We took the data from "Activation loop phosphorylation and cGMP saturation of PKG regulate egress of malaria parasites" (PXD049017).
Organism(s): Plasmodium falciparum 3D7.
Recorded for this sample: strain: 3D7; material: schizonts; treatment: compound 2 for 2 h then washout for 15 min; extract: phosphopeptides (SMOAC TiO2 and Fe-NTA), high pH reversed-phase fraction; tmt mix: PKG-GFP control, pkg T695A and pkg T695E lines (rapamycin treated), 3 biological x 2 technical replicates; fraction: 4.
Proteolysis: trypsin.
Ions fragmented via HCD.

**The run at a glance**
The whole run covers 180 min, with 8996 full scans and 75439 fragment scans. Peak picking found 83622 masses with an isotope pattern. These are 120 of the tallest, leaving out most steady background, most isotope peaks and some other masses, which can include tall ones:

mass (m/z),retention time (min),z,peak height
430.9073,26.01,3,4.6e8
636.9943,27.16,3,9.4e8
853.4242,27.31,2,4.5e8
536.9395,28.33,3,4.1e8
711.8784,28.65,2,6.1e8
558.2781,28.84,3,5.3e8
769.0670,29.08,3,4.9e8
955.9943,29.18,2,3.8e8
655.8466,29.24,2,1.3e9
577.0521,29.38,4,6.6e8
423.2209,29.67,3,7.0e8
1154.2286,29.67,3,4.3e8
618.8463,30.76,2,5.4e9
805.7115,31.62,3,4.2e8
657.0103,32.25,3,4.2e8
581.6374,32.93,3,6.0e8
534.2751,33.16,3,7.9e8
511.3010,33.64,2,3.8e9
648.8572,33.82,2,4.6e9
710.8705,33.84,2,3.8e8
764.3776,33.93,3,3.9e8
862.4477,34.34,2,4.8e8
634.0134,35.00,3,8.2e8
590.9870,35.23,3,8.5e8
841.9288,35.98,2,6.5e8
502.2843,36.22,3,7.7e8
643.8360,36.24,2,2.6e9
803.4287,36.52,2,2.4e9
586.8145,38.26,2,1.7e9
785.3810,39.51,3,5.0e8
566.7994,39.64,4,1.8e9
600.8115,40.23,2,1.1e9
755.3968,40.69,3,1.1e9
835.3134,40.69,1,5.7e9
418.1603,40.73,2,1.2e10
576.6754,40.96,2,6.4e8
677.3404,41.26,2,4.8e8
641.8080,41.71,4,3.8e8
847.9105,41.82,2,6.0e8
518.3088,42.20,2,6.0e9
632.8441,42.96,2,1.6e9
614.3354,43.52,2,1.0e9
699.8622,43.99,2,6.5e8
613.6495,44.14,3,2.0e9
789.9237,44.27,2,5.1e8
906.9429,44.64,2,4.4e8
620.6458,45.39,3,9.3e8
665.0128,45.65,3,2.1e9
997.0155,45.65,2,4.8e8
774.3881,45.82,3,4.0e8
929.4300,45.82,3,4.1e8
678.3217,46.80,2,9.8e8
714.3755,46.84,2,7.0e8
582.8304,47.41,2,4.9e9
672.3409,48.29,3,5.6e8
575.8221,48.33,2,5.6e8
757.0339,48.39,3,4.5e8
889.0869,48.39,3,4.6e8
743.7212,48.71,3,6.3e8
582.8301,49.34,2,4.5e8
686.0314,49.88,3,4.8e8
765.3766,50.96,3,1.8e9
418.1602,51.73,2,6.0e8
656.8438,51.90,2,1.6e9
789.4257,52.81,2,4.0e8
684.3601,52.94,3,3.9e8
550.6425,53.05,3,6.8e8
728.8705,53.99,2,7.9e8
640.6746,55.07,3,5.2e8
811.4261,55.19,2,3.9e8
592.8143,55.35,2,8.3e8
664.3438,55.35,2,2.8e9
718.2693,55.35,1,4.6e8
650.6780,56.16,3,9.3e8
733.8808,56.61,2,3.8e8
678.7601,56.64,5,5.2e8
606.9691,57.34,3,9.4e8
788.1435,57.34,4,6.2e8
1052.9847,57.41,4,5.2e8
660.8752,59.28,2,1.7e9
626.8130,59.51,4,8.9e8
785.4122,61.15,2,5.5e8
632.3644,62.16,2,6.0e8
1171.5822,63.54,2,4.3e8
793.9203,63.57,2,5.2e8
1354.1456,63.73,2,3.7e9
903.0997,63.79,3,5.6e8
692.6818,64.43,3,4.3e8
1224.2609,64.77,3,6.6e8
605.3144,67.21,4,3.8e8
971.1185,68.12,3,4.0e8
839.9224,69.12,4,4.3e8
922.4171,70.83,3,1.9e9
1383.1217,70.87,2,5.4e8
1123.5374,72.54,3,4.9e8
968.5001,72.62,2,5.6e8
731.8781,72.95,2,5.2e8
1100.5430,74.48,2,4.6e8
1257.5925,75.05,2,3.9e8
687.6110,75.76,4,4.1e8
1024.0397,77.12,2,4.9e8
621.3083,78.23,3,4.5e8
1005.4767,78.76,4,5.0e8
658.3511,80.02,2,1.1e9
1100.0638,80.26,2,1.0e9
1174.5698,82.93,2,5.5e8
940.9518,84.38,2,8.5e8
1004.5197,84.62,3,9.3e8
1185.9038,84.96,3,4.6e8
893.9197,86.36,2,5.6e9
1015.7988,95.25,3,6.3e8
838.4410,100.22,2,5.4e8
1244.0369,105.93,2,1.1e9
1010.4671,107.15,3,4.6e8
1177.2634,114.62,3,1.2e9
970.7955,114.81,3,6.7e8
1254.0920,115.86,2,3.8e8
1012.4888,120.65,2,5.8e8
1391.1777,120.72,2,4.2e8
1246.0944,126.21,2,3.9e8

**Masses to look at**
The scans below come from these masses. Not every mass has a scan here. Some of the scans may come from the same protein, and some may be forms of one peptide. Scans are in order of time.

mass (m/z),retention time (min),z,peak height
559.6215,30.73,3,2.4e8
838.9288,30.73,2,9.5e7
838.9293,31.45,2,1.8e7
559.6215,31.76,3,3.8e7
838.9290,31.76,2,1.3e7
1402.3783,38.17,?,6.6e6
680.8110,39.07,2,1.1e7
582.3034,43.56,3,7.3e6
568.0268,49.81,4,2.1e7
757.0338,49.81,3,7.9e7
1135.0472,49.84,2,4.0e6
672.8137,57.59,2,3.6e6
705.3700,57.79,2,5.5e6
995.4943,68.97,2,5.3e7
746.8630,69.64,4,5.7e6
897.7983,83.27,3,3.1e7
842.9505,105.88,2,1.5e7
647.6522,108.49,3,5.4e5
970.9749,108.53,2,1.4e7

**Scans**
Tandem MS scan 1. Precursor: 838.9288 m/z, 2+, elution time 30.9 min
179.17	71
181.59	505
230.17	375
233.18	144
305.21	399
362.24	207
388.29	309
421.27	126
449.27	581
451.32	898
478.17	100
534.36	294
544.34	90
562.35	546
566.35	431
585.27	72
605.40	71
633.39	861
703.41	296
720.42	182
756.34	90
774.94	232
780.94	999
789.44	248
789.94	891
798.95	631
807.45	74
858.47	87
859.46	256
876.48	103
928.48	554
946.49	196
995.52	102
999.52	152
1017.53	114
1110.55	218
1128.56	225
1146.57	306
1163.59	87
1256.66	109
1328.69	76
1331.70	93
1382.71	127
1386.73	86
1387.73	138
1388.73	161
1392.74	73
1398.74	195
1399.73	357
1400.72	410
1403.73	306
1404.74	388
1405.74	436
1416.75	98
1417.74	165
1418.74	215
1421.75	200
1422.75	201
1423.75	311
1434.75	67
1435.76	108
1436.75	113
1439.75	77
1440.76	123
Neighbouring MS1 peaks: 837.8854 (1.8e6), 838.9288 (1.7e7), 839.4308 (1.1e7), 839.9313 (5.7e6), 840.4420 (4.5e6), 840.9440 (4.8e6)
First choice: [TMTpro]-GSIASSS[Phospho]HDK[TMTpro]
Assignment confidence: 0.85
Alternatives: [TMTpro]-GSIASS[Phospho]SHDK[TMTpro] - 0.10
Protein: CCAAT-box DNA binding protein subunit B (PF3D7_0618000, C6KT20)
Peak labels (first sequence):
451.32: y1+
789.94: prec-H3PO4++
633.39: b4+
449.27: b2+
562.35: b3+
566.35: y2+
305.21: cleaved tag
703.41: y3+
534.36: a3+
859.46: y5-H3PO4+
789.44: b6-H2O+
1128.56: b9-H3PO4+
362.24: b1+
946.49: y6-H3PO4+
720.42: b5+
421.27: a2+
1017.53: y7-H3PO4+
876.48: b7-H3PO4+
544.34: b3-H2O+
807.45: b6+
605.40: a4+

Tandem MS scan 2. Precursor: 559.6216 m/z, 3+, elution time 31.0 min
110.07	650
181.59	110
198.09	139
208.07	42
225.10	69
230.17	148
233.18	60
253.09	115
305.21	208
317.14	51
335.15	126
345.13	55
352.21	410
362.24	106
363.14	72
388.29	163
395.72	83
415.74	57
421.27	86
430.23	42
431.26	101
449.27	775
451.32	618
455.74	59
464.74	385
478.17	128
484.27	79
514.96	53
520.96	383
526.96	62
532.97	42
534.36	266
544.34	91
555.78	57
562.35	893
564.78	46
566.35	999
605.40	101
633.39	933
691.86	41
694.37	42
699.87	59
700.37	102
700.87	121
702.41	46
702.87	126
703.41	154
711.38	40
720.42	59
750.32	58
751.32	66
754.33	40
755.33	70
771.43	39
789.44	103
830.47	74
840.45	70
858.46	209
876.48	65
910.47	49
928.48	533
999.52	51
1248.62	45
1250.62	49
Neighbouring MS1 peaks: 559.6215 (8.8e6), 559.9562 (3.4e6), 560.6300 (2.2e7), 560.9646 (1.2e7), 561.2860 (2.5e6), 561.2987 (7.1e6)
The same neutral mass as scan 1, in a different charge state and at about the same time. A modification may sit on another residue here, which would move the fragments between the two sites. Recurring here: that scan's b1+, b2+, b3+, b4+, b5+, y1+, y2+ and y3+.
First choice: [TMTpro]-GSIASS[Phospho]SHDK[TMTpro]
Assignment confidence: 0.90
Protein: CCAAT-box DNA binding protein subunit B (PF3D7_0618000, C6KT20)
Peak labels:
566.35: y2+
633.39: b4+
562.35: b3+
449.27: b2+
110.07: Imm-H
451.32: y1+
352.21: y3++
534.36: a3+
305.21: cleaved tag
703.41: y3+
253.09: int(HD)
362.24: b1+
789.44: b6-H3PO4+
431.26: b2-H2O+
605.40: a4+
544.34: b3-H2O+
421.27: a2+
395.72: y4++
225.10: int(SH)
876.48: b7-H3PO4+
526.96: prec-H3PO4+++
720.42: b5+
564.78: b9-H3PO4++
702.41: b5-H2O+
430.23: y5-H3PO4++

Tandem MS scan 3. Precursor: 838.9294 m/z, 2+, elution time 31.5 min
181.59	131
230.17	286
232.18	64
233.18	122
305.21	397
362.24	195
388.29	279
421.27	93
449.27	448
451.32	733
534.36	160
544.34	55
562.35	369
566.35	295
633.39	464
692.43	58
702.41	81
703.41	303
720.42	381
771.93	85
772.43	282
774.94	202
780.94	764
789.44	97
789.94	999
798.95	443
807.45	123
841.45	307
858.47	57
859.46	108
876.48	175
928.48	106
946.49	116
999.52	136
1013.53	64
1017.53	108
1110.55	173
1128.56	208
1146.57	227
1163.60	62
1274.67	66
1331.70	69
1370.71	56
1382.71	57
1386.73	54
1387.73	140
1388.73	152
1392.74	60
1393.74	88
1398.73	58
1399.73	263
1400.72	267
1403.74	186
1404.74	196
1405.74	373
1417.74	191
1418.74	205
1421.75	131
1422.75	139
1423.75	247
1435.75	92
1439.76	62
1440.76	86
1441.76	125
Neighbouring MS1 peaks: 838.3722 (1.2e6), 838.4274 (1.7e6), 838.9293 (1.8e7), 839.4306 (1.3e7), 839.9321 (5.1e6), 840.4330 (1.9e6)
The same precursor as scan 1. Shared peaks include scan 1's b2+, b3+, b4+, b5+, b6+, y1+, y2+ and y3+.
First choice: [TMTpro]-GSIASSS[Phospho]HDK[TMTpro]
Assignment confidence: 0.98
Protein: CCAAT-box DNA binding protein subunit B (PF3D7_0618000, C6KT20)
Peak labels:
789.94: prec-H3PO4++
451.32: y1+
633.39: b4+
449.27: b2+
305.21: cleaved tag
720.42: b5+
562.35: b3+
703.41: y3+
566.35: y2+
772.43: y4-H3PO4+
1128.56: b9-H3PO4+
362.24: b1+
876.48: b7-H3PO4+
534.36: a3+
807.45: b6+
946.49: y6-H3PO4+
859.46: y5-H3PO4+
1017.53: y7-H3PO4+
789.44: b6-H2O+
421.27: a2+
702.41: b5-H2O+
1013.53: b8-H3PO4+
692.43: a5+
544.34: b3-H2O+

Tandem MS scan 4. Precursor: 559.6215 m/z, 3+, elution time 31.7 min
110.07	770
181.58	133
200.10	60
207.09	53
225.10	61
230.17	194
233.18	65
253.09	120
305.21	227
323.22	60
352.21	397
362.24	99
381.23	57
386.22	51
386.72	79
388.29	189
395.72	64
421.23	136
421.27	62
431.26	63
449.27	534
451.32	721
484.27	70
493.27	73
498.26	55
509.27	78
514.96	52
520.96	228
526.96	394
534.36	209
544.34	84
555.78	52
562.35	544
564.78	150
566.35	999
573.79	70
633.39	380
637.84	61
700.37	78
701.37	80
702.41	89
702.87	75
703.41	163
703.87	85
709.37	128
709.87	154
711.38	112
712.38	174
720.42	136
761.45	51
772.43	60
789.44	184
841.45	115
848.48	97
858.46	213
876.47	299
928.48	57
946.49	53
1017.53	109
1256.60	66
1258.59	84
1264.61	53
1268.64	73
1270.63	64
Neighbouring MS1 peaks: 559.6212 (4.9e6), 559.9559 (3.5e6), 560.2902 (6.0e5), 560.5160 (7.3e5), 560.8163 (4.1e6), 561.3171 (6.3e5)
Same precursor as scan 2. Recurring here: that scan's b3+, b4+, b5+, y1+, y2+, y3+, y3++ and y4++.
First choice: [TMTpro]-GSIASS[Phospho]SHDK[TMTpro]
Assignment confidence: 0.50
Alternatives: [TMTpro]-GSIASSS[Phospho]HDK[TMTpro] - 0.45
Protein: CCAAT-box DNA binding protein subunit B (PF3D7_0618000, C6KT20)
Peak labels (first sequence):
566.35: y2+
110.07: Imm-H
451.32: y1+
562.35: b3+
449.27: b2+
352.21: y3++
526.96: prec-H3PO4+++
633.39: b4+
876.47: b7-H3PO4+
305.21: cleaved tag
534.36: a3+
789.44: b6-H3PO4+
703.41: y3+
564.78: b9-H3PO4++
720.42: b5+
253.09: int(HD)
1017.53: y7-H3PO4+
362.24: b1+
702.41: b5-H2O+
544.34: b3-H2O+
386.72: y4-H2O++
509.27: y7-H3PO4++
395.72: y4++
431.26: b2-H2O+
421.27: a2+
225.10: int(SH)
772.43: y4-H2O+
207.09: int(SH-H2O)
946.49: y6-H3PO4+

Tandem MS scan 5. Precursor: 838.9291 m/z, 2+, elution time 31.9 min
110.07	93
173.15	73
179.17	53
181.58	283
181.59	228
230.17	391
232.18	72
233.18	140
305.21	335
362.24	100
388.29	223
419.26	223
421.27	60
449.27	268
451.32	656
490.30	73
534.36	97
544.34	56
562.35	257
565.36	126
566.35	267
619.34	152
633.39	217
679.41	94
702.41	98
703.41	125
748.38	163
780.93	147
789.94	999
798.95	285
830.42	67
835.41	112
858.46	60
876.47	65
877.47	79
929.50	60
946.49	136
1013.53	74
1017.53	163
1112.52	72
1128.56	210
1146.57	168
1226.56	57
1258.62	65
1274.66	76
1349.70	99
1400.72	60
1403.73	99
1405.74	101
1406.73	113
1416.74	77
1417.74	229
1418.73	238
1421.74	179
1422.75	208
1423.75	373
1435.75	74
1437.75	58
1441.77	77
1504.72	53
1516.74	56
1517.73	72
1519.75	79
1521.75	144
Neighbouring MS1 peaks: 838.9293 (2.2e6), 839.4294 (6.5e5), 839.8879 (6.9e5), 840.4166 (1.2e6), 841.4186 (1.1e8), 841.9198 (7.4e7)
The same precursor as scan 1. A modification may sit on another residue here, which would move the fragments between the two sites. Shared peaks include that scan's b1+, b2+, b3+, b4+, y1+, y2+ and y3+.
First choice: [TMTpro]-GSIAS[Phospho]SSHDK[TMTpro]
Assignment confidence: 0.95
Protein: CCAAT-box DNA binding protein subunit B (PF3D7_0618000, C6KT20)
Peak labels:
789.94: prec-H3PO4++
451.32: y1+
305.21: cleaved tag
449.27: b2+
566.35: y2+
562.35: b3+
633.39: b4+
1128.56: b9-H3PO4+
1017.53: y7-H3PO4+
946.49: y6-H3PO4+
703.41: y3+
362.24: b1+
702.41: b5-H3PO4+
534.36: a3+
110.07: Imm-H
877.47: y5+
1013.53: b8-H3PO4+
876.47: b7-H3PO4+
421.27: a2+
544.34: b3-H2O+

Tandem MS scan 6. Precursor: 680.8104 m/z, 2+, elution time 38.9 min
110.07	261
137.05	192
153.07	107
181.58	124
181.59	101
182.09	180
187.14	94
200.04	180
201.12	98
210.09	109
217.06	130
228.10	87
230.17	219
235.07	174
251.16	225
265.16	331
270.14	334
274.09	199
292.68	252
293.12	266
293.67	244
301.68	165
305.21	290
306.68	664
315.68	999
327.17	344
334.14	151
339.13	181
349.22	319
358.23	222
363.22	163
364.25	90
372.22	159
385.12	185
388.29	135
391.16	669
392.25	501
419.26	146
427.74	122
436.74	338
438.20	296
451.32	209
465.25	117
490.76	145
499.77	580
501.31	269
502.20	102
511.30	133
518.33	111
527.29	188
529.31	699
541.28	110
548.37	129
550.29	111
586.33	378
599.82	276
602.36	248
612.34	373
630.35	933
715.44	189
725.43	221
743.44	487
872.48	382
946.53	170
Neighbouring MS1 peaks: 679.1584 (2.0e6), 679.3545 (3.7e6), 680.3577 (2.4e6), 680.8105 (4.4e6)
First choice: [TMTpro]-SHTIEGS[Phospho]M[Oxidation]V
Assignment confidence: 0.99
Protein: CCAAT-box DNA binding protein subunit B (PF3D7_0618000, C6KT20)
Peak labels:
630.35: b3+
529.31: b2+
391.16: y4-H3PO4+
499.77: b7-H3PO4++
392.25: b1+
743.44: b4+
872.48: b5+
612.34: b3-H2O+
436.74: b5++
305.21: cleaved tag
501.31: a2+
110.07: Imm-H
602.36: a3+
725.43: b4-H2O+
715.44: a4+
363.22: b4-H2O++
372.22: b4++
334.14: y3-H3PO4+
511.30: b2-H2O+
427.74: b5-H2O++
465.25: b6++
201.12: y2-CH4SO+
364.25: a1+

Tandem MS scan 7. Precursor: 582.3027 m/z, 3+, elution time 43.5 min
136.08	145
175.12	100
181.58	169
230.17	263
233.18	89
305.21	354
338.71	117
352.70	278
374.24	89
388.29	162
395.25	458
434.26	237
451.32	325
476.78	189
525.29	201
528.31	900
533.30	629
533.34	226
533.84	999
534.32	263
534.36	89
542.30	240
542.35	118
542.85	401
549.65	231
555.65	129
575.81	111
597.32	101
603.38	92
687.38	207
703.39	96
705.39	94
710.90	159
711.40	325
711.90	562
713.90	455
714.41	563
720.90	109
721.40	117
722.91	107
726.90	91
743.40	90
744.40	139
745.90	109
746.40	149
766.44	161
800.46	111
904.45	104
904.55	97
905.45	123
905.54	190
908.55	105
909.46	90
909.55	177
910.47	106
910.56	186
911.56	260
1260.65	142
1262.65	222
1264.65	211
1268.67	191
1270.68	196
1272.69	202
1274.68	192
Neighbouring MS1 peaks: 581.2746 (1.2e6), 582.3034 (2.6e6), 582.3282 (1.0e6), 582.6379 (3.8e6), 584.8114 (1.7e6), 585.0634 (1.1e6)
First choice: [TMTpro]-ENRIYS[Phospho]M[Oxidation]K[TMTpro]
Assignment confidence: 0.75
Alternatives: [TMTpro]-ENRIY[Phospho]SM[Oxidation]K[TMTpro] - 0.15
Protein: CCAAT-box DNA binding protein subunit B (PF3D7_0618000, C6KT20)
Peak labels (first sequence):
305.21: cleaved tag
451.32: y1+
352.70: b3++
434.26: b1+
549.65: prec-H3PO4+++
687.38: b3-NH3+
525.29: b6-H3PO4++
136.08: Imm-Y
800.46: b4-NH3+
534.36: y2-CH4SO+

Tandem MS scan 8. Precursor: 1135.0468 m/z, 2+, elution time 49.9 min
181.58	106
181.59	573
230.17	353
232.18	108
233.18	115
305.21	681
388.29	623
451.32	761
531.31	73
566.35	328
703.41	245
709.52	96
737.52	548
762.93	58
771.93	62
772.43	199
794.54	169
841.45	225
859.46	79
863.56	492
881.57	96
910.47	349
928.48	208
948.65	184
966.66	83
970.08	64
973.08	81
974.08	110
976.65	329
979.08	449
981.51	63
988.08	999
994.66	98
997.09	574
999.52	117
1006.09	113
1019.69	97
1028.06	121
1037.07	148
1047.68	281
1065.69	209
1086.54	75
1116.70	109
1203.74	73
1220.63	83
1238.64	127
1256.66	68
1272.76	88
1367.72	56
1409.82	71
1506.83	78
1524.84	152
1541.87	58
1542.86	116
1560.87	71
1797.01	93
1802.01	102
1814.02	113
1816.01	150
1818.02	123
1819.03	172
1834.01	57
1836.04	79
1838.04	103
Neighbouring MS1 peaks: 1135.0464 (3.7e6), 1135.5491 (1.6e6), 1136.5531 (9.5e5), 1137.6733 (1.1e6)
Compared with scan 3, this peptide measures about 592.23 Da heavier. The peaks in common include scan 3's y1+, y2+ and y3+.
First choice: [TMTpro]-K[TMTpro]GSIAS[Phospho]S[Phospho]S[Phospho]HDK[TMTpro]
Assignment confidence: 0.95
Protein: CCAAT-box DNA binding protein subunit B (PF3D7_0618000, C6KT20)
Peak labels:
451.32: y1+
305.21: cleaved tag
737.52: b1+
863.56: b3-H2O+
976.65: b4-H2O+
566.35: y2+
1047.68: b5-H2O+
703.41: y3+
1065.69: b5+
772.43: y4-H3PO4+
794.54: b2+
994.66: b4+
709.52: a1+
881.57: b3+
966.66: a4+

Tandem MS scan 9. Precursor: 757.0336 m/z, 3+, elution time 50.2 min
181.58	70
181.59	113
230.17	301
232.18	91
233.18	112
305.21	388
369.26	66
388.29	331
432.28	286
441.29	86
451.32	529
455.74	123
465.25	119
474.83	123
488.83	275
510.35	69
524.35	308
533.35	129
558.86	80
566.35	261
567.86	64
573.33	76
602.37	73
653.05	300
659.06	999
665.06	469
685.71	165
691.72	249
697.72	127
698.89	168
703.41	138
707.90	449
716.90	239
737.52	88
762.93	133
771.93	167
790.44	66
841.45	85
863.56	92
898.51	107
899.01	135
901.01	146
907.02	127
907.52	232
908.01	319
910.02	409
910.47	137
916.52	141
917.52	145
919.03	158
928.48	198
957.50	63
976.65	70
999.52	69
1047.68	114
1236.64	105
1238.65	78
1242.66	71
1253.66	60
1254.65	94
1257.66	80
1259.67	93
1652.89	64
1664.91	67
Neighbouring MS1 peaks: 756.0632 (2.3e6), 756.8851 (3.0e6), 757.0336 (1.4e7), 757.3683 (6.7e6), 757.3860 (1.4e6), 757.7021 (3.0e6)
Same neutral mass as scan 8, at another charge and at about the same time. A modification may sit on another residue here, which would move the fragments between the two sites. The peaks in common include that scan's b1+, y1+, y2+ and y3+.
First choice: [TMTpro]-K[TMTpro]GS[Phospho]IAS[Phospho]S[Phospho]SHDK[TMTpro]
Assignment confidence: 0.55
Alternatives: [TMTpro]-K[TMTpro]GS[Phospho]IASS[Phospho]S[Phospho]HDK[TMTpro] - 0.40
Protein: CCAAT-box DNA binding protein subunit B (PF3D7_0618000, C6KT20)
Peak labels (first sequence):
451.32: y1+
305.21: cleaved tag
524.35: b5-H3PO4++
432.28: b3-H3PO4++
488.83: b4-H3PO4++
566.35: y2+
703.41: y3+
1047.68: b5-H3PO4+
863.56: b3-H3PO4+
737.52: b1+
573.33: b5++
976.65: b4-H3PO4+
369.26: b1++
790.44: y4+

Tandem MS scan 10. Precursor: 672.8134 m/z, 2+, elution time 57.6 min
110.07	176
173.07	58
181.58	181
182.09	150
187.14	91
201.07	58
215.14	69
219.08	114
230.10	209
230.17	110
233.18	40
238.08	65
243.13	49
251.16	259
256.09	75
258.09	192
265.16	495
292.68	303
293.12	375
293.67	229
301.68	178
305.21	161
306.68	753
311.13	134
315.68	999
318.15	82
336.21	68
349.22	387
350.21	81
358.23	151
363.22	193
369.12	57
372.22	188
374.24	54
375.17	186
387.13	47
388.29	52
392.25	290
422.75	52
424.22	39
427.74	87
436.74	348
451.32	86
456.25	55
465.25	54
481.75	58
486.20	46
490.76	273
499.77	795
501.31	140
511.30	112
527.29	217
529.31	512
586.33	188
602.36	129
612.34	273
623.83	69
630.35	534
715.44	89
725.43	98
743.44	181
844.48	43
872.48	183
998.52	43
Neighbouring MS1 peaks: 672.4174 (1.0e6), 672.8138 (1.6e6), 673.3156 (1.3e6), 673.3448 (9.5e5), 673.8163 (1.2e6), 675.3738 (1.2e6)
Compared with scan 6, the neutral mass is about 15.99 Da lighter. Recurring here: scan 6's b1+, b2+, b3+, b4+, b4++, b5+, b5++ and b6++.
First choice: [TMTpro]-SHTIEGS[Phospho]MV
Assignment confidence: 0.99
Protein: CCAAT-box DNA binding protein subunit B (PF3D7_0618000, C6KT20)
Peak labels:
499.77: b7-H3PO4++
630.35: b3+
529.31: b2+
436.74: b5++
392.25: b1+
612.34: b3-H2O+
363.22: b4-H2O++
372.22: b4++
375.17: y4-H3PO4+
872.48: b5+
743.44: b4+
110.07: Imm-H
305.21: cleaved tag
501.31: a2+
602.36: a3+
511.30: b2-H2O+
725.43: b4-H2O+
715.44: a4+
427.74: b5-H2O++
318.15: y3-H3PO4+
623.83: prec-H3PO4++
456.25: b6-H2O++
465.25: b6++
844.48: a5+
998.52: b7-H3PO4+

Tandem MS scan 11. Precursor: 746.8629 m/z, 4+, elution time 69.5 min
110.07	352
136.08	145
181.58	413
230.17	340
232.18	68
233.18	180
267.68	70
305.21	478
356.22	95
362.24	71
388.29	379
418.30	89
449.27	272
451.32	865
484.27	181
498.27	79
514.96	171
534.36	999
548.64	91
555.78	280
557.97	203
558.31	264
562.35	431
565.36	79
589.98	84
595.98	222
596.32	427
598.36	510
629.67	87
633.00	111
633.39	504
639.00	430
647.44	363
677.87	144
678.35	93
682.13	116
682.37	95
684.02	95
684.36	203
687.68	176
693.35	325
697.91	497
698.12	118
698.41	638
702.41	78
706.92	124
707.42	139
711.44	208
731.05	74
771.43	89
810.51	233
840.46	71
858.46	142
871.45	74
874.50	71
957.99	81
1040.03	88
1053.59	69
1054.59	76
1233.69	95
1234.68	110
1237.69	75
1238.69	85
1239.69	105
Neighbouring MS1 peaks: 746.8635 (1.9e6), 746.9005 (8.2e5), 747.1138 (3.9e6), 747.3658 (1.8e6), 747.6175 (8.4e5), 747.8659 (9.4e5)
First choice: [TMTpro]-GSIASS[Phospho]S[Phospho]HDK[TMTpro]ENEYIM[Oxidation]K[TMTpro]
Assignment confidence: 0.40
Alternatives: [TMTpro]-GSIAS[Phospho]SS[Phospho]HDK[TMTpro]ENEYIM[Oxidation]K[TMTpro] - 0.30; [TMTpro]-GSIAS[Phospho]S[Phospho]SHDK[TMTpro]ENEYIM[Oxidation]K[TMTpro] - 0.30
Protein: CCAAT-box DNA binding protein subunit B (PF3D7_0618000, C6KT20)
Peak labels (first sequence):
534.36: a3+
451.32: y1+
598.36: y2+
633.39: b4+
305.21: cleaved tag
562.35: b3+
647.44: y3-CH4SO+
110.07: Imm-H
449.27: b2+
810.51: y4-CH4SO+
711.44: y3+
136.08: Imm-Y
356.22: y3++
702.41: b5-H2O+
1054.59: y6-CH4SO+ 13C
874.50: y4+
362.24: b1+
1053.59: y6-CH4SO+

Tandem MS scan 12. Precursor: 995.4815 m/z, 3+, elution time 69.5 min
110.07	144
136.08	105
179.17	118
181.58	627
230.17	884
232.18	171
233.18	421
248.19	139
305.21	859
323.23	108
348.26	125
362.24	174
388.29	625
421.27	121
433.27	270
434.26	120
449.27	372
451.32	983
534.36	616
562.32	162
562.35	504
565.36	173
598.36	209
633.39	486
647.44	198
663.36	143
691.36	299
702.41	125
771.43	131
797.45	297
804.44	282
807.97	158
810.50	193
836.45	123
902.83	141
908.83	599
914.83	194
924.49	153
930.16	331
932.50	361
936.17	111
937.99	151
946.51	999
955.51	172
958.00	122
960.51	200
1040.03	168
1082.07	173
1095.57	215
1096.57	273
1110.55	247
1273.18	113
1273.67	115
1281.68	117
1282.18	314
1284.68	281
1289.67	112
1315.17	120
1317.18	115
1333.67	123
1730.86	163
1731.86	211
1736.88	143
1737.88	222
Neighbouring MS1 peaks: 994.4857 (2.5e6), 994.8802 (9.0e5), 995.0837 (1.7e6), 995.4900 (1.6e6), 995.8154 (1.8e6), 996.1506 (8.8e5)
First choice: [TMTpro]-GSIAS[Phospho]S[Phospho]SHDK[TMTpro]ENEYIM[Oxidation]K[TMTpro]
Assignment confidence: 0.25
Alternatives: [TMTpro]-GSIAS[Phospho]SS[Phospho]HDK[TMTpro]ENEYIM[Oxidation]K[TMTpro] - 0.25; [TMTpro]-GSIASS[Phospho]S[Phospho]HDK[TMTpro]ENEYIM[Oxidation]K[TMTpro] - 0.15; [TMTpro]-GSIAS[Phospho]SSHDK[TMTpro]ENEY[Phospho]IM[Oxidation]K[TMTpro] - 0.10; none of these - 0.25
Protein: CCAAT-box DNA binding protein subunit B (PF3D7_0618000, C6KT20), if the peptide is right
Peak labels (first sequence):
451.32: y1+
305.21: cleaved tag
534.36: a3+
562.35: b3+
633.39: b4+
449.27: b2+
598.36: y2+
647.44: y3-CH4SO+
810.50: y4-CH4SO+
362.24: b1+
110.07: Imm-H
702.41: b5-H3PO4+
421.27: a2+
136.08: Imm-Y

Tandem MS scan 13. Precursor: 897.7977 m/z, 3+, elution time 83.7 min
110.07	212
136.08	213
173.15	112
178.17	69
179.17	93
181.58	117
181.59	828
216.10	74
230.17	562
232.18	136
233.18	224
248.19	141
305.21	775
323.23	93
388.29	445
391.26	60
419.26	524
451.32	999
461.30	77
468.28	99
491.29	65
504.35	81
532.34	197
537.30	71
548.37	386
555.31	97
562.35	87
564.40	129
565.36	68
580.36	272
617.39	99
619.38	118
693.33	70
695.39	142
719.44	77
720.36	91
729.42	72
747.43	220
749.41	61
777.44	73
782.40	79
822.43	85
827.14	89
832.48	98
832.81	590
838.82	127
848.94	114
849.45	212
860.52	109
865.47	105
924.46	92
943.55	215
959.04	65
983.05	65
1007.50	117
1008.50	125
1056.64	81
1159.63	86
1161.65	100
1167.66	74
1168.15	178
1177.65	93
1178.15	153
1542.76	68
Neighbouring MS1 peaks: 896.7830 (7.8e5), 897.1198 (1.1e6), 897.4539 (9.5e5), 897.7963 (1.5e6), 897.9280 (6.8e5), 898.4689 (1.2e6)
First choice: [TMTpro]-NISQIT[Phospho]IK[TMTpro]T[Phospho]NDDEK[TMTpro]
Assignment confidence: 0.99
Protein: CCAAT-box DNA binding protein subunit B (PF3D7_0618000, C6KT20)
Peak labels:
451.32: y1+
305.21: cleaved tag
419.26: b1+
580.36: y2+
747.43: b4+
943.55: b6-H3PO4+
532.34: b2+
695.39: y3+
1008.50: y6-H3PO4+ 13C
619.38: b3+
1007.50: y6-H3PO4+
860.52: b5+
924.46: y5+
562.35: y2-H2O+
1056.64: b7-H3PO4+
504.35: a2+
719.44: a4+
729.42: b4-H2O+
391.26: a1+

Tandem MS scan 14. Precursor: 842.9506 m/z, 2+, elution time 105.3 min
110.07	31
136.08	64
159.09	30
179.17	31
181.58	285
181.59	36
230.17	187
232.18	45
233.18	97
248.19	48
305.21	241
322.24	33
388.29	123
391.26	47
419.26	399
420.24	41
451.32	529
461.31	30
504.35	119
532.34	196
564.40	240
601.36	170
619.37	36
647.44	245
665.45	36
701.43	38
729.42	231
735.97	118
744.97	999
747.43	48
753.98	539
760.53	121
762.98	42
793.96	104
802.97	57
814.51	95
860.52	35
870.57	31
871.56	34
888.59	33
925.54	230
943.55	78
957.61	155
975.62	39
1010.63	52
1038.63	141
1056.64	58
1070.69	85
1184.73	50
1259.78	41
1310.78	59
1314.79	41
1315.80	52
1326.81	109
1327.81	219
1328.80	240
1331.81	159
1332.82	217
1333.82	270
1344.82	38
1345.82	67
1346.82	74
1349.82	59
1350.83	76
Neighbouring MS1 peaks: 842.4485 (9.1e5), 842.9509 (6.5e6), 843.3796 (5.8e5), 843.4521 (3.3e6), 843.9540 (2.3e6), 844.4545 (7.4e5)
Compared with scan 13, the neutral mass is about 1006.48 Da lighter. The peaks in common include scan 13's b1+, b2+ and y1+.
First choice: [TMTpro]-NIS[Phospho]QIT[Phospho]IK[TMTpro]
Assignment confidence: 0.99
Protein: CCAAT-box DNA binding protein subunit B (PF3D7_0618000, C6KT20)
Peak labels:
451.32: y1+
419.26: b1+
647.44: y3-H3PO4+
305.21: cleaved tag
564.40: y2+
729.42: b4-H3PO4+
532.34: b2+
601.36: b3-H3PO4+
760.53: y4-H3PO4+
504.35: a2+
793.96: prec-H3PO4++
391.26: a1+
888.59: y5-H3PO4+

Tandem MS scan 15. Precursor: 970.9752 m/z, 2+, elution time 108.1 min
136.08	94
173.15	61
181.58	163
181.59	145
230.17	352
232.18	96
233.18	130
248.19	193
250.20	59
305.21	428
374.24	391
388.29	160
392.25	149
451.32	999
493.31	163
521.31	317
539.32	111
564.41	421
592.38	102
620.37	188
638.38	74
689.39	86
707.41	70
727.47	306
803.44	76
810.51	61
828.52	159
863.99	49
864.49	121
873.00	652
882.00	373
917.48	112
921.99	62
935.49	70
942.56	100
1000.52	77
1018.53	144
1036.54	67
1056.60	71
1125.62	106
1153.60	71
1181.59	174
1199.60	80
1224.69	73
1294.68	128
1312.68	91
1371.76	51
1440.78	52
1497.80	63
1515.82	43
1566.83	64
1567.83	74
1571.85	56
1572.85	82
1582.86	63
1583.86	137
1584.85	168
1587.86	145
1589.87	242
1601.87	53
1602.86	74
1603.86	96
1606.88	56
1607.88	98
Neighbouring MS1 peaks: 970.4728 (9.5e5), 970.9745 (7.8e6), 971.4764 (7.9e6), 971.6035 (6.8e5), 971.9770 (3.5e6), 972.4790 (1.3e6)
First choice: [TMTpro]-S[Phospho]FVS[Phospho]NNTYLK[TMTpro]
Assignment confidence: 0.90
Alternatives: [TMTpro]-S[Phospho]FVSNNT[Phospho]YLK[TMTpro] - 0.05
Protein: CCAAT-box DNA binding protein subunit B (PF3D7_0618000, C6KT20)
Peak labels (first sequence):
451.32: y1+
305.21: cleaved tag
564.41: y2+
521.31: b2-H3PO4+
727.47: y3+
620.37: b3-H3PO4+
828.52: y4+
1125.62: y7-H3PO4+
942.56: y5+
136.08: Imm-Y
1224.69: y8-H3PO4+
1056.60: y6+
921.99: prec-H3PO4++
810.51: y4-H2O+
1371.76: y9-H3PO4+

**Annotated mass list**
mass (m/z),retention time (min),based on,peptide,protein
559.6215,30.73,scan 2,[TMTpro]-GSIASS[Phospho]SHDK[TMTpro],CCAAT-box DNA binding protein subunit B (C6KT20)
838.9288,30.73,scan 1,[TMTpro]-GSIASSS[Phospho]HDK[TMTpro] (site uncertain),CCAAT-box DNA binding protein subunit B (C6KT20)
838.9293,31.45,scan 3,[TMTpro]-GSIASSS[Phospho]HDK[TMTpro],CCAAT-box DNA binding protein subunit B (C6KT20)
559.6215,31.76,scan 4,[TMTpro]-GSIASS[Phospho]SHDK[TMTpro] (site uncertain),CCAAT-box DNA binding protein subunit B (C6KT20)
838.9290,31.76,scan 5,[TMTpro]-GSIAS[Phospho]SSHDK[TMTpro],CCAAT-box DNA binding protein subunit B (C6KT20)
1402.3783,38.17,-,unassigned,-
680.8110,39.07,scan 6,[TMTpro]-SHTIEGS[Phospho]M[Oxidation]V,CCAAT-box DNA binding protein subunit B (C6KT20)
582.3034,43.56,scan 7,[TMTpro]-ENRIYS[Phospho]M[Oxidation]K[TMTpro] (site uncertain),CCAAT-box DNA binding protein subunit B (C6KT20)
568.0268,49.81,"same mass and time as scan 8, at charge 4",[TMTpro]-K[TMTpro]GSIAS[Phospho]S[Phospho]S[Phospho]HDK[TMTpro],CCAAT-box DNA binding protein subunit B (C6KT20)
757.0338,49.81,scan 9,[TMTpro]-K[TMTpro]GS[Phospho]IAS[Phospho]S[Phospho]SHDK[TMTpro] (site uncertain),CCAAT-box DNA binding protein subunit B (C6KT20)
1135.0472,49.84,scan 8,[TMTpro]-K[TMTpro]GSIAS[Phospho]S[Phospho]S[Phospho]HDK[TMTpro],CCAAT-box DNA binding protein subunit B (C6KT20)
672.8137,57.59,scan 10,[TMTpro]-SHTIEGS[Phospho]MV,CCAAT-box DNA binding protein subunit B (C6KT20)
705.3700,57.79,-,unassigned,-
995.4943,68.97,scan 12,[TMTpro]-GSIAS[Phospho]S[Phospho]SHDK[TMTpro]ENEYIM[Oxidation]K[TMTpro] (only a guess),"CCAAT-box DNA binding protein subunit B (C6KT20), if the peptide is right"
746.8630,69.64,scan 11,[TMTpro]-GSIASS[Phospho]S[Phospho]HDK[TMTpro]ENEYIM[Oxidation]K[TMTpro] (site uncertain),CCAAT-box DNA binding protein subunit B (C6KT20)
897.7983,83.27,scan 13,[TMTpro]-NISQIT[Phospho]IK[TMTpro]T[Phospho]NDDEK[TMTpro],CCAAT-box DNA binding protein subunit B (C6KT20)
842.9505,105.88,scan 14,[TMTpro]-NIS[Phospho]QIT[Phospho]IK[TMTpro],CCAAT-box DNA binding protein subunit B (C6KT20)
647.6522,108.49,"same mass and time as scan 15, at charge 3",[TMTpro]-S[Phospho]FVS[Phospho]NNTYLK[TMTpro] (site uncertain),CCAAT-box DNA binding protein subunit B (C6KT20)
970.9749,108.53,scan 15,[TMTpro]-S[Phospho]FVS[Phospho]NNTYLK[TMTpro] (site uncertain),CCAAT-box DNA binding protein subunit B (C6KT20)

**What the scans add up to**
- Scans 1, 2, 3, 4, 5, 6, 7, 8, 9, 10, 11, 13, 14 and 15: 8 peptides of CCAAT-box DNA binding protein subunit B (PF3D7_0618000, C6KT20). These scans cover residues 293-310, 413-420, 442-455, 476-485 and 787-795 of its 795 residues. Scan 12 may belong here too.